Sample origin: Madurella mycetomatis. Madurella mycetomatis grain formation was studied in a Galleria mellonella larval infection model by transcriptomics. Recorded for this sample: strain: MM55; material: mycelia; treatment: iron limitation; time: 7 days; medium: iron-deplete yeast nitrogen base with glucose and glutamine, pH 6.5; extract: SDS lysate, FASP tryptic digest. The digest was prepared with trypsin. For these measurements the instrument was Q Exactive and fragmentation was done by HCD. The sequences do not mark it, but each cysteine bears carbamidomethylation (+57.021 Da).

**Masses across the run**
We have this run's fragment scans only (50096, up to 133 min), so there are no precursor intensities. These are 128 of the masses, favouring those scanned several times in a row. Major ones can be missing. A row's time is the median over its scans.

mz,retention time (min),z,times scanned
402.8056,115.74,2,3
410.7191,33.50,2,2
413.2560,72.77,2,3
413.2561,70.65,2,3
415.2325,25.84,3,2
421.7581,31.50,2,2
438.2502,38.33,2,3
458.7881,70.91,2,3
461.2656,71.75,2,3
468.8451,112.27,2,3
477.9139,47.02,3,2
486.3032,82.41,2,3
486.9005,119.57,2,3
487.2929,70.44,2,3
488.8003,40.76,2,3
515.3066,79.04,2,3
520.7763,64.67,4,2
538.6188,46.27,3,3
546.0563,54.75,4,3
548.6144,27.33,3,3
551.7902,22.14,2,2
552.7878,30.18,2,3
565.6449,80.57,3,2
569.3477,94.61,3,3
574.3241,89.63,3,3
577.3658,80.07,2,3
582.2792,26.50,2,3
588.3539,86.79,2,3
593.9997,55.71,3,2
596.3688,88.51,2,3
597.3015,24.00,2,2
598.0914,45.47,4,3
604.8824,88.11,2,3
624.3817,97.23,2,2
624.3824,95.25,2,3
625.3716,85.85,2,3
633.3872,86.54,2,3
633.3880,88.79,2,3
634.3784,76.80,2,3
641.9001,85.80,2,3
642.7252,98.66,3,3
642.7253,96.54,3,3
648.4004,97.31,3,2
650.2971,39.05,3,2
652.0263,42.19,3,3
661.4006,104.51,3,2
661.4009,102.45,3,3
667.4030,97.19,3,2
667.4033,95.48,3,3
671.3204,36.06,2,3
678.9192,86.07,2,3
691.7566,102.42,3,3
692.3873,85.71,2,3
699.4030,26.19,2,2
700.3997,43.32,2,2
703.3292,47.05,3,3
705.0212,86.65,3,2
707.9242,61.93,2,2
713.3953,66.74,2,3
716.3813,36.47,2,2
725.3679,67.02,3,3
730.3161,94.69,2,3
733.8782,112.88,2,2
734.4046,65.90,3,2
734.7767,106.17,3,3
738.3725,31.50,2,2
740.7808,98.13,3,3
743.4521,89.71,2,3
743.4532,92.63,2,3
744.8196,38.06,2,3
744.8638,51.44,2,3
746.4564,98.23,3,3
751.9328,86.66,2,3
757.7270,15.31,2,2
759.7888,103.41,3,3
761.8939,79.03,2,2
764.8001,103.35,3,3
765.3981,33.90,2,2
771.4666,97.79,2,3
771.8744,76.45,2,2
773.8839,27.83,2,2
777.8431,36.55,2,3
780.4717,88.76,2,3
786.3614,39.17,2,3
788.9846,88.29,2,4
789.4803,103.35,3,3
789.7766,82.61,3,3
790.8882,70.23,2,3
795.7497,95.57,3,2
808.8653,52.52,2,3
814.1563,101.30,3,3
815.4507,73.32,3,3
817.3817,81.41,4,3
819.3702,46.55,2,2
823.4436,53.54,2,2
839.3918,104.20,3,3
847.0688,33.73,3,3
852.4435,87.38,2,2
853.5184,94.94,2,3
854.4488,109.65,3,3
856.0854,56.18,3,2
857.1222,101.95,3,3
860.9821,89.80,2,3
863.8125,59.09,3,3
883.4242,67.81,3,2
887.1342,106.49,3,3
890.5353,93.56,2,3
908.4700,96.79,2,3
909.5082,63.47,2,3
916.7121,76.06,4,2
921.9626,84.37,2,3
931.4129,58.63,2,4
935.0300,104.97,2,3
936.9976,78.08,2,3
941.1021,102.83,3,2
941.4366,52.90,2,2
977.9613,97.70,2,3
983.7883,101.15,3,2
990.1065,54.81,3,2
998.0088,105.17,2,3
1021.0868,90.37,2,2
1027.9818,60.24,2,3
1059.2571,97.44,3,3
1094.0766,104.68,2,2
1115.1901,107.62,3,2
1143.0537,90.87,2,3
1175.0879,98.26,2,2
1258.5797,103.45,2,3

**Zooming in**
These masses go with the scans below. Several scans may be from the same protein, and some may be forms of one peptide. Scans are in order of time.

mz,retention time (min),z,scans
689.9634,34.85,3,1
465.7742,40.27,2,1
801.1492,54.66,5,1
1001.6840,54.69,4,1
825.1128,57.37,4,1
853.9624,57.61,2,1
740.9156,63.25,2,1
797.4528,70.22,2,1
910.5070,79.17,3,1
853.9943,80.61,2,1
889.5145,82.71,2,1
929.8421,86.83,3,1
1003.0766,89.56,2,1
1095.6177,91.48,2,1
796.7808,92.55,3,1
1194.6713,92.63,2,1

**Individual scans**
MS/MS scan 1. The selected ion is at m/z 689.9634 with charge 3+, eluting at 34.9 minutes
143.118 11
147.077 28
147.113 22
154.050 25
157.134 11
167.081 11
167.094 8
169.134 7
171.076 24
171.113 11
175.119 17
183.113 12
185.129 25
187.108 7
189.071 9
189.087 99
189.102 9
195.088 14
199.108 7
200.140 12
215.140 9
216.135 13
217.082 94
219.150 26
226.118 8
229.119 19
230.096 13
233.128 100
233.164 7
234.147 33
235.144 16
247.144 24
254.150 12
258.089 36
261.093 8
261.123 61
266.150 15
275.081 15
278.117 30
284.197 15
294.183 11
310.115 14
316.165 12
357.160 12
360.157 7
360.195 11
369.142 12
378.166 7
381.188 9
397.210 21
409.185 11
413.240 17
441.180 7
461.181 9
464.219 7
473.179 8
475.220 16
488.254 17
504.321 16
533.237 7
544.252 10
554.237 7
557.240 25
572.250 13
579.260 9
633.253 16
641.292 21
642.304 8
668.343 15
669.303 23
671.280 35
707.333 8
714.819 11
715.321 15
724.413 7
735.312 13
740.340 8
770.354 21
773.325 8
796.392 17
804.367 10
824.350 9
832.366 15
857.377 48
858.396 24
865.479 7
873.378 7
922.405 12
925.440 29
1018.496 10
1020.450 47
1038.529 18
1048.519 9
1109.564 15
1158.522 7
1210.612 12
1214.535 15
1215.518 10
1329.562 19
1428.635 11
Candidate: SEYPYVDGHYSVNCYSK (0.99)
Protein: Hydroxymethylglutaryl-CoA synthase (MMYC01_206397, A0A175W068)
Fragment assignments: 147.113 y1+, 189.087 a2+, 199.108 y3++, 216.135 y2-H2O+, 217.082 b2+, 234.147 y2+, 310.115 internal-DGH, 360.195 internal-PYV, 378.166 internal-YVD, 397.210 y3+, 409.185 internal-VDGH, 461.181 internal-SVNC, 464.219 internal-YSVN, 473.179 internal-DGHY, 475.220 internal-PYVD, 557.240 y4+, 579.260 y9++, 669.303 internal-PYVDGH, 671.280 y5+, 714.819 y12++, 715.321 y12++ isotope, 770.354 y6+, 857.377 y7+, 1020.450 y8+, 1214.535 y10+, 1329.562 y11+, 1428.635 y12+

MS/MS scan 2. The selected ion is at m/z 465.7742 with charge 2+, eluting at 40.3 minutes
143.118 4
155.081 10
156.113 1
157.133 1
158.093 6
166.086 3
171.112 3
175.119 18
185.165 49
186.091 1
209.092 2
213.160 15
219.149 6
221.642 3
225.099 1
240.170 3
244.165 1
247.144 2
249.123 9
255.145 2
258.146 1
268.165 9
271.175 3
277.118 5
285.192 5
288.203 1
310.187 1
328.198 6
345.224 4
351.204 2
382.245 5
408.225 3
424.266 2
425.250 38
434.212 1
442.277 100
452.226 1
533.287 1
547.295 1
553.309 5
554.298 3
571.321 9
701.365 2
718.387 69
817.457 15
Candidate: IVFEPGLR (0.99)
Protein: Hydroxymethylglutaryl-CoA synthase (MMYC01_206397, A0A175W068)
Fragment assignments: 143.118 internal-GL-CO, 155.081 internal-PG, 158.093 y1-NH3+, 171.112 internal-GL, 175.119 y1+, 185.165 a2+, 213.160 b2+, 219.149 internal-VF-CO, 221.642 y4++, 247.144 internal-VF, 249.123 internal-FE-CO, 268.165 internal-PGL, 271.175 y2-NH3+, 277.118 internal-FE, 288.203 y2+, 328.198 y3-NH3+, 345.224 y3+, 424.266 y4-H2O+, 425.250 y4-NH3+, 442.277 y4+, 553.309 y5-H2O+, 554.298 y5-NH3+, 571.321 y5+, 701.365 y6-NH3+, 718.387 y6+, 817.457 y7+

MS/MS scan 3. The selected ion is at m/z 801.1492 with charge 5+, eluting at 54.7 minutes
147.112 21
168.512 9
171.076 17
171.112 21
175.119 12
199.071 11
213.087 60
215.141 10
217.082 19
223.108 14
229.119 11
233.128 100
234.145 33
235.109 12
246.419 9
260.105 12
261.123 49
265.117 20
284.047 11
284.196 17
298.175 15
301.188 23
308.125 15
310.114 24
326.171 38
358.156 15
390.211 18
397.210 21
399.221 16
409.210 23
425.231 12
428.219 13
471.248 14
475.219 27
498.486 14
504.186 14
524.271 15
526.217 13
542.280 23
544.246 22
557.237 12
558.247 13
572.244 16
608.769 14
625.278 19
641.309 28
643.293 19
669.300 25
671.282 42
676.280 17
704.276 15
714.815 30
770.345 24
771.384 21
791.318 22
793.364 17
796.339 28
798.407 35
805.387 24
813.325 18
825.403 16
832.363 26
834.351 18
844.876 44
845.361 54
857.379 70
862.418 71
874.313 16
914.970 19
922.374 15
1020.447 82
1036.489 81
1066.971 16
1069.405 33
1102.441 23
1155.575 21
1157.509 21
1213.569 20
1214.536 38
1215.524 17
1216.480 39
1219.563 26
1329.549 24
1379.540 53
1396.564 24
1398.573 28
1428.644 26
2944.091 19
Candidate: GSYMQHSYDFYKPDLTSEYPYVDGHYSVNCYSK isolated at M+1 (0.99)
Protein: Hydroxymethylglutaryl-CoA synthase (MMYC01_206397, A0A175W068)
Fragment assignments: 147.112 y1+, 234.145 y2+, 308.125 b3+, 310.114 internal-DGH, 326.171 internal-PDL, 397.210 y3+, 475.219 internal-PYVD, 557.237 y4+, 643.293 internal-PDLTSE, 669.300 internal-PYVDGH, 671.282 y5+, 704.276 b6+, 714.815 y12++, 770.345 y6+, 791.318 b7+, 796.339 y13++, 844.876 y14++, 857.379 y7+, 1020.447 y8+, 1069.405 b9+, 1157.509 y9+, 1214.536 y10+, 1216.480 b10+, 1329.549 y11+, 1379.540 b11+, 1428.644 y12+

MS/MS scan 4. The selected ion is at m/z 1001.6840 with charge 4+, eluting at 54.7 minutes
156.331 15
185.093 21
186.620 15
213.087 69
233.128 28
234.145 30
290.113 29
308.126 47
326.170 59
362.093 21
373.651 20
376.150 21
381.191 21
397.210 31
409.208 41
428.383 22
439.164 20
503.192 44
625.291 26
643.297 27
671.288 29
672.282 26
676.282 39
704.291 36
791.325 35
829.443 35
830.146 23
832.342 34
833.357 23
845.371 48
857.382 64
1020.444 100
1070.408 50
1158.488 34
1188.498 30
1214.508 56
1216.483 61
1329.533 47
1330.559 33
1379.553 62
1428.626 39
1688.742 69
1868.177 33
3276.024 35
Candidate: GSYMQHSYDFYKPDLTSEYPYVDGHYSVNCYSK isolated at M+3 (0.90)
Protein: Hydroxymethylglutaryl-CoA synthase (MMYC01_206397, A0A175W068)
Fragment assignments: 185.093 internal-PD-CO, 213.087 internal-PD, 234.145 y2+, 290.113 b3-H2O+, 308.126 b3+, 326.170 internal-PDL, 397.210 y3+, 439.164 b4+, 503.192 internal-HSYD, 643.297 internal-PDLTSE, 671.288 y5+, 704.291 b6+, 791.325 b7+, 857.382 y7+, 1020.444 y8+, 1214.508 y10+, 1216.483 b10+, 1329.533 y11+, 1379.553 b11+, 1428.626 y12+, 1688.742 y14+

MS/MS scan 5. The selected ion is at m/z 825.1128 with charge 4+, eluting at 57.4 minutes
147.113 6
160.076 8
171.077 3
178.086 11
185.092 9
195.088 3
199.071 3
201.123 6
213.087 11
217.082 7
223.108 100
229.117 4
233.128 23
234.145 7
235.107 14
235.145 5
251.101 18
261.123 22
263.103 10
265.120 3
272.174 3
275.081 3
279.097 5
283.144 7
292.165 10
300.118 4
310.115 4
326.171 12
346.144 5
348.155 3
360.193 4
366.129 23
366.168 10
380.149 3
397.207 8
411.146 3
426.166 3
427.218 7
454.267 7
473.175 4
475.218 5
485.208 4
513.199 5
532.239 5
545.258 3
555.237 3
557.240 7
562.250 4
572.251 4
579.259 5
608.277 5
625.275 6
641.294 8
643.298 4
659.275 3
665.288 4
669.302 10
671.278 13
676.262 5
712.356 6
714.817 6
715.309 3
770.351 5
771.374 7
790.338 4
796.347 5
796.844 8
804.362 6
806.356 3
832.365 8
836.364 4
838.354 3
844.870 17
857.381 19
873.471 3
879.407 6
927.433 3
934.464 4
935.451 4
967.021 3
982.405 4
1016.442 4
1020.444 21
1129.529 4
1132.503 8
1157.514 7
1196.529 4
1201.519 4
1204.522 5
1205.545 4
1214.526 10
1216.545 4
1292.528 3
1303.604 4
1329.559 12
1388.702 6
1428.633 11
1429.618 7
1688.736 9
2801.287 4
Relative to scan 1, the neutral mass is about 1229.55 Da heavier. Shared peaks include scan 1's y6+, y7+, y8+, y9++, y10+, y11+, y12+ and y12++.
Candidate: SYDFYKPDLTSEYPYVDGHYSVNCYSK (0.99)
Protein: Hydroxymethylglutaryl-CoA synthase (MMYC01_206397, A0A175W068)
Fragment assignments: 147.113 y1+, 185.092 internal-PD-CO, 195.088 internal-GH, 199.071 internal-SE-H2O, 201.123 internal-DL-CO, 213.087 internal-PD, 217.082 internal-SE, 223.108 a2+, 229.117 internal-DL, 233.128 internal-YP-CO, 234.145 y2+, 235.107 internal-DF-CO, 251.101 b2+, 261.123 internal-YP, 263.103 internal-DF, 275.081 internal-NC, 279.097 internal-YD, 292.165 internal-YK, 310.115 internal-DGH, 326.171 internal-PDL, 360.193 internal-PYV, 366.129 b3+, 397.207 y3+, 426.166 internal-YDF, 427.218 internal-PDLT, 454.267 internal-KPDL, 473.175 internal-DGHY, 475.218 internal-PYVD, 513.199 b4+, 532.239 internal-PYVDG, 557.240 y4+, 579.259 y9++, 643.298 internal-PDLTSE, 665.288 y11++, 669.302 internal-PYVDGH, 671.278 y5+, 676.262 b5+, 714.817 y12++, 715.309 b12-NH3++, 770.351 y6+, 796.347 y13++, 796.844 b13-NH3++, 804.362 b6+, 836.364 y14-NH3++, 844.870 y14++, 857.381 y7+, 982.405 y16-NH3++, 1016.442 b8+, 1020.444 y8+, 1129.529 b9+, 1132.503 y19-H2O++, 1157.514 y9+, 1196.529 y10-H2O+, 1214.526 y10+, 1329.559 y11+, 1428.633 y12+, 1429.618 b12-NH3+, 1688.736 y14+

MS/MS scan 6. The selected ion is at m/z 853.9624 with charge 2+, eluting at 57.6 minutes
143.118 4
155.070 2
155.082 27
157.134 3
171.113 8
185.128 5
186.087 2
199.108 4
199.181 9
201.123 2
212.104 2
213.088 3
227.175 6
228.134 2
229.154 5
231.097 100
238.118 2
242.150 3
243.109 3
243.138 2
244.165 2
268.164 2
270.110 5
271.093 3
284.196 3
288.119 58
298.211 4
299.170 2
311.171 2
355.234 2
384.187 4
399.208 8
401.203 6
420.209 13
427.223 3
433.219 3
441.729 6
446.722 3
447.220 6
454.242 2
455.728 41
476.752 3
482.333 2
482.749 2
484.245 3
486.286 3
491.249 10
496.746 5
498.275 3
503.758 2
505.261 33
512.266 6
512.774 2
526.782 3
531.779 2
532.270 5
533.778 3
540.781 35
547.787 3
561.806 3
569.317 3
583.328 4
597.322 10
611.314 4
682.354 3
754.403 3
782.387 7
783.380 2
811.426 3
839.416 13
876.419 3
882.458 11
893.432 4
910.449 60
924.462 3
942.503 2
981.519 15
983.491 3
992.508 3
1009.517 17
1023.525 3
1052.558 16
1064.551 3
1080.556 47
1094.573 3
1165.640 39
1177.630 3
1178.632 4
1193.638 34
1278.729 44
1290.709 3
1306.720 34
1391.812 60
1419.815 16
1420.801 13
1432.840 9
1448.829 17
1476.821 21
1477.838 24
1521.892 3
Candidate: GNARPTGGAGAVALLIGPD (0.99)
Protein: Hydroxymethylglutaryl-CoA synthase (MMYC01_206397, A0A175W068)
Fragment assignments: 143.118 internal-AV-CO, 155.082 internal-GP, 157.134 internal-AL-CO, 171.113 internal-AV, 185.128 internal-AL, 186.087 internal-NA, 199.108 internal-PT, 199.181 internal-LL-CO, 213.088 y2-H2O+, 227.175 internal-LL, 228.134 internal-GAV, 231.097 y2+, 242.150 internal-AVA, 243.109 b3+, 268.164 internal-IGP, 270.110 y3-H2O+, 284.196 internal-VAL, 288.119 y3+, 298.211 internal-ALL, 299.170 internal-AGAV, 355.234 internal-AVAL, 384.187 internal-PTGGA, 399.208 b4+, 401.203 y4+, 420.209 b10++, 446.722 b11-H2O++, 455.728 b11++, 496.746 b12-NH3++, 505.261 b12++, 531.779 b13-H2O++, 532.270 b13-NH3++, 540.781 b13++, 597.322 b14++, 782.387 b9+, 839.416 b10+, 882.458 a11+, 910.449 b11+, 981.519 a12+, 1009.517 b12+, 1052.558 a13+, 1080.556 b13+, 1165.640 a14+, 1193.638 b14+, 1278.729 a15+, 1290.709 y15-H2O+, 1306.720 b15+, 1391.812 a16+, 1419.815 b16+, 1448.829 a17+, 1476.821 b17+

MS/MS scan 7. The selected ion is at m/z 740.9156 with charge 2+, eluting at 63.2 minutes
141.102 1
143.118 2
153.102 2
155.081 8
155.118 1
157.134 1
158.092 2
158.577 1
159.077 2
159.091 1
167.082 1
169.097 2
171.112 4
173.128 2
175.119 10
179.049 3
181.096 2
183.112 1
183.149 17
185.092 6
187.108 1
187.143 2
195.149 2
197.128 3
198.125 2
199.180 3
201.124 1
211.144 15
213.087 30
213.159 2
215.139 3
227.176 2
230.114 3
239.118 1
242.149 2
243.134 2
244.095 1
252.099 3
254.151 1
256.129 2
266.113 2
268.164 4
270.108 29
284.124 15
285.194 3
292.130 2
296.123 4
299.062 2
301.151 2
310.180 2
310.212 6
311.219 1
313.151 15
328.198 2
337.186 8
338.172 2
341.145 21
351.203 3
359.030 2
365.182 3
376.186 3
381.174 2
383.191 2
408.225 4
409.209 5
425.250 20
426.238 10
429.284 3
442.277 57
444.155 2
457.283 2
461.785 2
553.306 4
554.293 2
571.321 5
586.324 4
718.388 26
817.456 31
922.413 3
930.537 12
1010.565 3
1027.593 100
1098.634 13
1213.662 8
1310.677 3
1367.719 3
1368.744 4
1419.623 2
Relative to scan 2, this peptide measures about 550.28 Da heavier. Recurring here: scan 2's y1+, y4+, y5+, y6+ and y7+.
Candidate: IGPDAPIVFEPGLR (0.90)
Protein: Hydroxymethylglutaryl-CoA synthase (MMYC01_206397, A0A175W068)
Fragment assignments: 141.102 internal-AP-CO, 143.118 a2+, 153.102 b2-H2O+, 155.081 internal-GP, 158.092 y1-NH3+, 169.097 internal-AP, 171.112 b2+, 175.119 y1+, 183.149 internal-PI-CO, 185.092 internal-PD-CO, 211.144 internal-PI, 213.087 internal-PD, 213.159 internal-IV, 268.164 b3+, 270.108 internal-GPD, 284.124 internal-PDA, 310.212 internal-PIV, 328.198 y3-NH3+, 341.145 internal-GPDA, 365.182 b4-H2O+, 376.186 internal-VFE, 381.174 internal-PDAP, 383.191 b4+, 425.250 y4-NH3+, 442.277 y4+, 457.283 internal-PIVF, 553.306 y5-H2O+, 554.293 y5-NH3+, 571.321 y5+, 586.324 internal-PIVFE, 718.388 y6+, 817.456 y7+, 930.537 y8+, 1010.565 y9-NH3+, 1027.593 y9+, 1098.634 y10+, 1213.662 y11+, 1367.719 y13+

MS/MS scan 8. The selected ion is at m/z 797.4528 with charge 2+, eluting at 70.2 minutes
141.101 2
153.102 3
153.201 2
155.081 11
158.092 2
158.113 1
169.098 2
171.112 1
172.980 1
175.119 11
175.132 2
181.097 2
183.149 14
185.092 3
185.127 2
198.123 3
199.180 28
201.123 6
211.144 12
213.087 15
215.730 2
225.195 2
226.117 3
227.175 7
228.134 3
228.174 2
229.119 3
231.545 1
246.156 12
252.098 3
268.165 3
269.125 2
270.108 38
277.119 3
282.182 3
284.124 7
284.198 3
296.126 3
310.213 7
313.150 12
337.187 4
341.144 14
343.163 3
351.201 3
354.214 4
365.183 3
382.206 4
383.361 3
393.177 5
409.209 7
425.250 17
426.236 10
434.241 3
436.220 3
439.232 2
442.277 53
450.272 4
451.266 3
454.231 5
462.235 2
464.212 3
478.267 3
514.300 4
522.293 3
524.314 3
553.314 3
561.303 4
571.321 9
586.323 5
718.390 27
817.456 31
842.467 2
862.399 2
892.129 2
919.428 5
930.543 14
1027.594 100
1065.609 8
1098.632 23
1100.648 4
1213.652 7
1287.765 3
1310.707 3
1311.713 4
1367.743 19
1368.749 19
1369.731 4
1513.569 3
Against scan 7, this peptide measures about 113.07 Da heavier. The peaks in common include that scan's y5+, y6+, y7+, y8+, y9+, y10+, y11+ and y13+.
Candidate: LIGPDAPIVFEPGLR (0.99)
Protein: Hydroxymethylglutaryl-CoA synthase (MMYC01_206397, A0A175W068)
Fragment assignments: 141.101 internal-AP-CO, 155.081 internal-GP, 158.092 y1-NH3+, 169.098 internal-AP, 171.112 internal-IG, 175.119 y1+, 183.149 internal-PI-CO, 185.092 internal-PD-CO, 199.180 a2+, 211.144 internal-PI, 213.087 internal-PD, 227.175 b2+, 268.165 internal-IGP, 270.108 internal-GPD, 277.119 internal-FE, 282.182 internal-API, 284.124 internal-PDA, 284.198 b3+, 310.213 internal-PIV, 341.144 internal-GPDA, 425.250 y4-NH3+, 442.277 y4+, 478.267 b5-H2O+, 514.300 y9++, 553.314 y5-H2O+, 571.321 y5+, 586.323 internal-PIVFE, 718.390 y6+, 817.456 y7+, 930.543 y8+, 1027.594 y9+, 1098.632 y10+, 1213.652 y11+, 1310.707 y12+, 1311.713 y12+ isotope, 1367.743 y13+, 1368.749 y13+ isotope

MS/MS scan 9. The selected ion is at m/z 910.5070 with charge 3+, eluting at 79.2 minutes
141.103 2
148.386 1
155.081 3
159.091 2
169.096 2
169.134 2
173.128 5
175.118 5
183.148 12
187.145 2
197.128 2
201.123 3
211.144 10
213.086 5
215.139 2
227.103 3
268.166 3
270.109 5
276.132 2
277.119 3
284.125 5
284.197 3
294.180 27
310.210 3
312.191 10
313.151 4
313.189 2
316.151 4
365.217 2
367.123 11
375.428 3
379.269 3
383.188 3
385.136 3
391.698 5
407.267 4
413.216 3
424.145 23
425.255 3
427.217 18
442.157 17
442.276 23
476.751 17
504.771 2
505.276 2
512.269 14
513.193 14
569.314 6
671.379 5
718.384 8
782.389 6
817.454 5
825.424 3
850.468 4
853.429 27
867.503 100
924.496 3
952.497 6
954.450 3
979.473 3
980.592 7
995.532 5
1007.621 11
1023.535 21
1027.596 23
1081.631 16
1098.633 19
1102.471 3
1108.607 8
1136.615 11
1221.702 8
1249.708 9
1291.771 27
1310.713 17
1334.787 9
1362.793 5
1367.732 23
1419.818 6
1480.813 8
Against scan 8, this peptide measures about 1135.61 Da heavier. The peaks in common include that scan's y1+, y4+, y6+, y7+, y9+, y10+, y12+ and y13+. Shifted by that mass: scan 8's b2+ to 1362.793 (b15+ here), b3+ to 1419.818 (b16+ here).
Candidate: NARPTGGAGAVALLIGPDAPIVFEPGLR (0.99)
Protein: Hydroxymethylglutaryl-CoA synthase (MMYC01_206397, A0A175W068)
Fragment assignments: 175.118 y1+, 268.166 internal-IGP, 270.109 internal-GPD, 284.125 internal-PDA, 284.197 internal-VAL, 310.210 internal-PIV, 313.151 internal-PTGG, 383.188 b9-NH3++, 391.698 b9++, 425.255 y4-NH3+, 427.217 b10++, 442.276 y4+, 476.751 b11++, 512.269 b12++, 718.384 y6+, 782.389 b9+, 817.454 y7+, 853.429 b10+, 924.496 a11+, 952.497 b11+, 995.532 a12+, 1023.535 b12+, 1027.596 y9+, 1098.633 y10+, 1136.615 b13+, 1221.702 a14+, 1249.708 b14+, 1310.713 y12+, 1334.787 a15+, 1362.793 b15+, 1367.732 y13+, 1419.818 b16+, 1480.813 y14+

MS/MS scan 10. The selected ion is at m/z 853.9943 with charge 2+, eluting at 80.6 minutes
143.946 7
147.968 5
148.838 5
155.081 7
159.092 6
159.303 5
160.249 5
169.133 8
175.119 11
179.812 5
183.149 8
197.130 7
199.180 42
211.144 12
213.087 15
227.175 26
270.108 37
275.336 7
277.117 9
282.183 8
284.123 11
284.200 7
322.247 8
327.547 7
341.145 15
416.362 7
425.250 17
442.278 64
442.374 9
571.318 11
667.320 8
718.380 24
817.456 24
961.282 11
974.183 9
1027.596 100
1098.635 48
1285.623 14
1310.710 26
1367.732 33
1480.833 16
Against scan 8, this peptide measures about 113.08 Da heavier. Recurring here: scan 8's y4+, y5+, y6+, y7+, y9+, y10+, y12+ and y13+.
Candidate: LLIGPDAPIVFEPGLR (0.99)
Protein: Hydroxymethylglutaryl-CoA synthase (MMYC01_206397, A0A175W068)
Fragment assignments: 155.081 internal-GP, 175.119 y1+, 183.149 internal-PI-CO, 199.180 a2+, 211.144 internal-PI, 213.087 internal-PD, 227.175 b2+, 270.108 internal-GPD, 277.117 internal-FE, 282.183 internal-API, 284.123 internal-PDA, 322.247 b3-H2O+, 341.145 internal-GPDA, 425.250 y4-NH3+, 442.278 y4+, 571.318 y5+, 718.380 y6+, 817.456 y7+, 1027.596 y9+, 1098.635 y10+, 1310.710 y12+, 1367.732 y13+, 1480.833 y14+

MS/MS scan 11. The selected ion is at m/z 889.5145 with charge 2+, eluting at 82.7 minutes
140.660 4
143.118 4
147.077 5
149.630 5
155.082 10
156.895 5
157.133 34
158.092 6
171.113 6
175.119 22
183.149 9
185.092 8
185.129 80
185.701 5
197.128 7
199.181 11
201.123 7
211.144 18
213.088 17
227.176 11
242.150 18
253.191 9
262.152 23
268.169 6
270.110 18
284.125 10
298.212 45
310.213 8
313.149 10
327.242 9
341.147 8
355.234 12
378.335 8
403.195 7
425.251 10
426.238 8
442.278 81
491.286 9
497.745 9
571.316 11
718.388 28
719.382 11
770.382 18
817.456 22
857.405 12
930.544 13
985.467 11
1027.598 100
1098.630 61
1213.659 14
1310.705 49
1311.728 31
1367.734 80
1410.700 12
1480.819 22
Relative to scan 10, the neutral mass is about 71.04 Da heavier. Recurring here: scan 10's y5+, y6+, y7+, y9+, y10+, y12+, y13+ and y14+. Moved by the same mass: scan 10's b2+ to 298.212 (b3+ here).
Candidate: ALLIGPDAPIVFEPGLR (0.99)
Protein: Hydroxymethylglutaryl-CoA synthase (MMYC01_206397, A0A175W068)
Fragment assignments: 143.118 internal-IG-CO, 155.082 internal-GP, 157.133 a2+, 158.092 y1-NH3+, 171.113 internal-IG, 175.119 y1+, 183.149 internal-PI-CO, 185.092 internal-PD-CO, 185.129 b2+, 199.181 internal-LL-CO, 211.144 internal-PI, 213.088 internal-PD, 227.176 internal-LL, 270.110 internal-GPD, 284.125 internal-PDA, 298.212 b3+, 310.213 internal-PIV, 341.147 internal-GPDA, 425.251 y4-NH3+, 442.278 y4+, 571.316 y5+, 718.388 y6+, 817.456 y7+, 930.544 y8+, 1027.598 y9+, 1098.630 y10+, 1213.659 y11+, 1310.705 y12+, 1367.734 y13+, 1480.819 y14+

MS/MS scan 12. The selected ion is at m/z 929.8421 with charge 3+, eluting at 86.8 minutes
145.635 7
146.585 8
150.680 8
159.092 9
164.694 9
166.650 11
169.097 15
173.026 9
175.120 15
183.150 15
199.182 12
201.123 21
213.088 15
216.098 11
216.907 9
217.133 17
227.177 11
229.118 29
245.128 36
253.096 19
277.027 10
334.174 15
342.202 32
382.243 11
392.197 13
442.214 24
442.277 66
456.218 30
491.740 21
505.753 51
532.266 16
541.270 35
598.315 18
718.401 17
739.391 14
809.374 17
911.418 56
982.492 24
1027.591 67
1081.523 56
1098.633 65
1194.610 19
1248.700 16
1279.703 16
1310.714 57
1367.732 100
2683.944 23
Compared with scan 9, the neutral mass is about 58.01 Da heavier. The peaks in common include scan 9's y1+, y4+, y6+, y9+, y10+, y12+ and y13+. Moved by the same mass, divided by the ion's charge: scan 9's b10+ to 911.418 (b11+ here), b10++ to 456.218 (b11++ here), b11++ to 505.753 (b12++ here), b12+ to 1081.523 (b13+ here), b12++ to 541.270 (b13++ here).
Candidate: GN(+0.98)ARPTGGAGAVALLIGPDAPIVFEPGLR (0.75)
Protein: Hydroxymethylglutaryl-CoA synthase (MMYC01_206397, A0A175W068), if the peptide is right
Fragment assignments: 169.097 internal-AP, 175.120 y1+, 199.182 internal-LL-CO, 213.088 internal-PD, 216.098 a3+, 227.177 internal-LL, 392.197 b9++, 442.277 y4+, 456.218 b11++, 505.753 b12++, 532.266 b13-H2O++, 541.270 b13++, 718.401 y6+, 911.418 b11+, 1027.591 y9+, 1081.523 b13+, 1098.633 y10+, 1194.610 b14+, 1310.714 y12+, 1367.732 y13+

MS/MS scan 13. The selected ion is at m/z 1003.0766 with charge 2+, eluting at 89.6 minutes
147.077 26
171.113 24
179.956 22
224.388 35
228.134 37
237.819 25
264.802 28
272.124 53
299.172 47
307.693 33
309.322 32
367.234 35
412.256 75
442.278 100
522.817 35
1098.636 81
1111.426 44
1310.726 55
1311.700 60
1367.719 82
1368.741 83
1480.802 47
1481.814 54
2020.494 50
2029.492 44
Relative to scan 11, the neutral mass is about 227.12 Da heavier. The peaks in common include scan 11's y4+, y10+, y12+, y13+ and y14+. Moved by the same mass: that scan's b2+ to 412.256 (b5+ here).
Candidate: GAVALLIGPDAPIVFEPGLR (0.90)
Protein: Hydroxymethylglutaryl-CoA synthase (MMYC01_206397, A0A175W068)
Fragment assignments: 171.113 internal-AV, 228.134 b3+, 299.172 b4+, 412.256 b5+, 442.278 y4+, 1098.636 y10+, 1310.726 y12+, 1367.719 y13+, 1480.802 y14+, 1481.814 y14+ isotope

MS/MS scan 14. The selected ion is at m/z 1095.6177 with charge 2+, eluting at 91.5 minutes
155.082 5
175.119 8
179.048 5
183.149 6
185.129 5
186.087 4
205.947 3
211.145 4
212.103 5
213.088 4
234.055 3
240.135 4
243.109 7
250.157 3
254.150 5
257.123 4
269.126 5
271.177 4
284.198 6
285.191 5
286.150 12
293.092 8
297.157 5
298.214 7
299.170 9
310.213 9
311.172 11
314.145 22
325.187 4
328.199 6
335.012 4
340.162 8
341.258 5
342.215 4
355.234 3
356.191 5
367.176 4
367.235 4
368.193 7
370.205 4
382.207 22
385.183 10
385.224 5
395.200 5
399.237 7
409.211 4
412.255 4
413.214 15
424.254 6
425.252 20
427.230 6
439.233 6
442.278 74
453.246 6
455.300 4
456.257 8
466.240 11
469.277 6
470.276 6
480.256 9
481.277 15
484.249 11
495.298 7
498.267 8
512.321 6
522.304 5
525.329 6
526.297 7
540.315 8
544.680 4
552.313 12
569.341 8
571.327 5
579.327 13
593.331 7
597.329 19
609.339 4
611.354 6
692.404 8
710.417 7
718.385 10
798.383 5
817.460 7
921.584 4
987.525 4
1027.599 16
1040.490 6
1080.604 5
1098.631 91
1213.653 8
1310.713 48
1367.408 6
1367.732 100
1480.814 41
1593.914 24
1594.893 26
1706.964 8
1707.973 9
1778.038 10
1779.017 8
Relative to scan 13, the neutral mass is about 185.08 Da heavier. Shared peaks include that scan's y4+, y10+, y12+, y13+ and y14+. Moved by the same mass: that scan's b3+ to 413.214 (b6+ here), b4+ to 484.249 (b7+ here), b5+ to 597.329 (b8+ here).
Candidate: GGAGAVALLIGPDAPIVFEPGLR (0.99)
Protein: Hydroxymethylglutaryl-CoA synthase (MMYC01_206397, A0A175W068)
Fragment assignments: 155.082 internal-GP, 175.119 y1+, 183.149 internal-PI-CO, 185.129 internal-AL, 186.087 b3+, 211.145 internal-PI, 213.088 internal-PD, 243.109 b4+, 257.123 internal-GAGA, 271.177 y2-NH3+, 284.198 internal-VAL, 286.150 a5+, 298.214 internal-ALL, 299.170 internal-AGAV, 310.213 internal-PIV, 314.145 b5+, 328.199 y3-NH3+, 355.234 internal-AVAL, 395.200 b6-H2O+, 413.214 b6+, 425.252 y4-NH3+, 442.278 y4+, 456.257 a7+, 466.240 b7-H2O+, 484.249 b7+, 569.341 a8+, 571.327 y5+, 579.327 b8-H2O+, 593.331 internal-PDAPIV, 597.329 b8+, 692.404 b9-H2O+, 710.417 b9+, 718.385 y6+, 817.460 y7+, 1027.599 y9+, 1080.604 y10-H2O+, 1098.631 y10+, 1213.653 y11+, 1310.713 y12+, 1367.732 y13+, 1480.814 y14+, 1593.914 y15+, 1706.964 y16+, 1707.973 y16+ isotope, 1778.038 y17+

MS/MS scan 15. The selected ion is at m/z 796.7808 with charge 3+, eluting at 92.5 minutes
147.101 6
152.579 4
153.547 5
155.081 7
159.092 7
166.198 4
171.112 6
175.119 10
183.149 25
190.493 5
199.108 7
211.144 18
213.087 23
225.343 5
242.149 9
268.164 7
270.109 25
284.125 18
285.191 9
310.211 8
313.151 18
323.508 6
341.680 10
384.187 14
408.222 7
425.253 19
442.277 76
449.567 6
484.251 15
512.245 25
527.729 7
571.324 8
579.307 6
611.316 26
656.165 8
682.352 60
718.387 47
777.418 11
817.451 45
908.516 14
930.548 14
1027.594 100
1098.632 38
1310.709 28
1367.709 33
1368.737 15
Compared with scan 14, this peptide measures about 198.10 Da heavier. The peaks in common include scan 14's y1+, y4+, y5+, y6+, y7+, y9+, y10+ and y12+. Moved by the same mass: that scan's b3+ to 384.187 (b5+ here), b5+ to 512.245 (b7+ here), b6+ to 611.316 (b8+ here), b7+ to 682.352 (b9+ here), b9+ to 908.516 (b11+ here).
Candidate: PTGGAGAVALLIGPDAPIVFEPGLR (0.99)
Protein: Hydroxymethylglutaryl-CoA synthase (MMYC01_206397, A0A175W068)
Fragment assignments: 155.081 internal-GP, 171.112 a2+, 175.119 y1+, 183.149 internal-PI-CO, 199.108 b2+, 211.144 internal-PI, 213.087 internal-PD, 242.149 internal-AVA, 268.164 internal-IGP, 270.109 internal-GPD, 284.125 internal-PDA, 310.211 internal-PIV, 313.151 b4+, 384.187 b5+, 425.253 y4-NH3+, 442.277 y4+, 484.251 a7+, 512.245 b7+, 571.324 y5+, 611.316 b8+, 682.352 b9+, 718.387 y6+, 777.418 b10-H2O+, 817.451 y7+, 908.516 b11+, 930.548 y8+, 1027.594 y9+, 1098.632 y10+, 1310.709 y12+

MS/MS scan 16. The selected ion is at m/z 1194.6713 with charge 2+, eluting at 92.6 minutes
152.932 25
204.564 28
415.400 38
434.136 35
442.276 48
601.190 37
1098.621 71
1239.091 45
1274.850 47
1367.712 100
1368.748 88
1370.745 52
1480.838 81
Compared with scan 14, this peptide measures about 198.11 Da heavier. Recurring here: scan 14's y4+, y10+, y13+ and y14+.
Candidate: PTGGAGAVALLIGPDAPIVFEPGLR (0.60)
Protein: Hydroxymethylglutaryl-CoA synthase (MMYC01_206397, A0A175W068), if the peptide is right
Fragment assignments: 442.276 y4+, 1098.621 y10+, 1367.712 y13+, 1480.838 y14+

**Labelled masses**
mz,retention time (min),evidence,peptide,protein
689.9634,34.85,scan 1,SEYPYVDGHYSVNCYSK,Hydroxymethylglutaryl-CoA synthase (A0A175W068)
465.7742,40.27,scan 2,IVFEPGLR,Hydroxymethylglutaryl-CoA synthase (A0A175W068)
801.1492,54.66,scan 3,GSYMQHSYDFYKPDLTSEYPYVDGHYSVNCYSK isolated at M+1,Hydroxymethylglutaryl-CoA synthase (A0A175W068)
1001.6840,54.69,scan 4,GSYMQHSYDFYKPDLTSEYPYVDGHYSVNCYSK isolated at M+3,Hydroxymethylglutaryl-CoA synthase (A0A175W068)
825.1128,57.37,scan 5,SYDFYKPDLTSEYPYVDGHYSVNCYSK,Hydroxymethylglutaryl-CoA synthase (A0A175W068)
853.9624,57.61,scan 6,GNARPTGGAGAVALLIGPD,Hydroxymethylglutaryl-CoA synthase (A0A175W068)
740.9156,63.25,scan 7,IGPDAPIVFEPGLR,Hydroxymethylglutaryl-CoA synthase (A0A175W068)
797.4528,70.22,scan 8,LIGPDAPIVFEPGLR,Hydroxymethylglutaryl-CoA synthase (A0A175W068)
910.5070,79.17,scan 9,NARPTGGAGAVALLIGPDAPIVFEPGLR,Hydroxymethylglutaryl-CoA synthase (A0A175W068)
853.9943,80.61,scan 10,LLIGPDAPIVFEPGLR,Hydroxymethylglutaryl-CoA synthase (A0A175W068)
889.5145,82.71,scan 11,ALLIGPDAPIVFEPGLR,Hydroxymethylglutaryl-CoA synthase (A0A175W068)
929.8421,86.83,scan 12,GN(+0.98)ARPTGGAGAVALLIGPDAPIVFEPGLR (uncertain),"Hydroxymethylglutaryl-CoA synthase (A0A175W068), if the peptide is right"
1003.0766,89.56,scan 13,GAVALLIGPDAPIVFEPGLR,Hydroxymethylglutaryl-CoA synthase (A0A175W068)
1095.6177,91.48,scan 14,GGAGAVALLIGPDAPIVFEPGLR,Hydroxymethylglutaryl-CoA synthase (A0A175W068)
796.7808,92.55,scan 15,PTGGAGAVALLIGPDAPIVFEPGLR,Hydroxymethylglutaryl-CoA synthase (A0A175W068)
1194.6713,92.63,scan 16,PTGGAGAVALLIGPDAPIVFEPGLR (uncertain),"Hydroxymethylglutaryl-CoA synthase (A0A175W068), if the peptide is right"

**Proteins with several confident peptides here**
- Scans 1, 2, 3, 4, 5, 6, 7, 8, 9, 10, 11, 13, 14 and 15: 13 peptides of Hydroxymethylglutaryl-CoA synthase (MMYC01_206397, A0A175W068). These scans cover residues 155-216 of its 462 residues. Scans 12 and 16 may belong here too.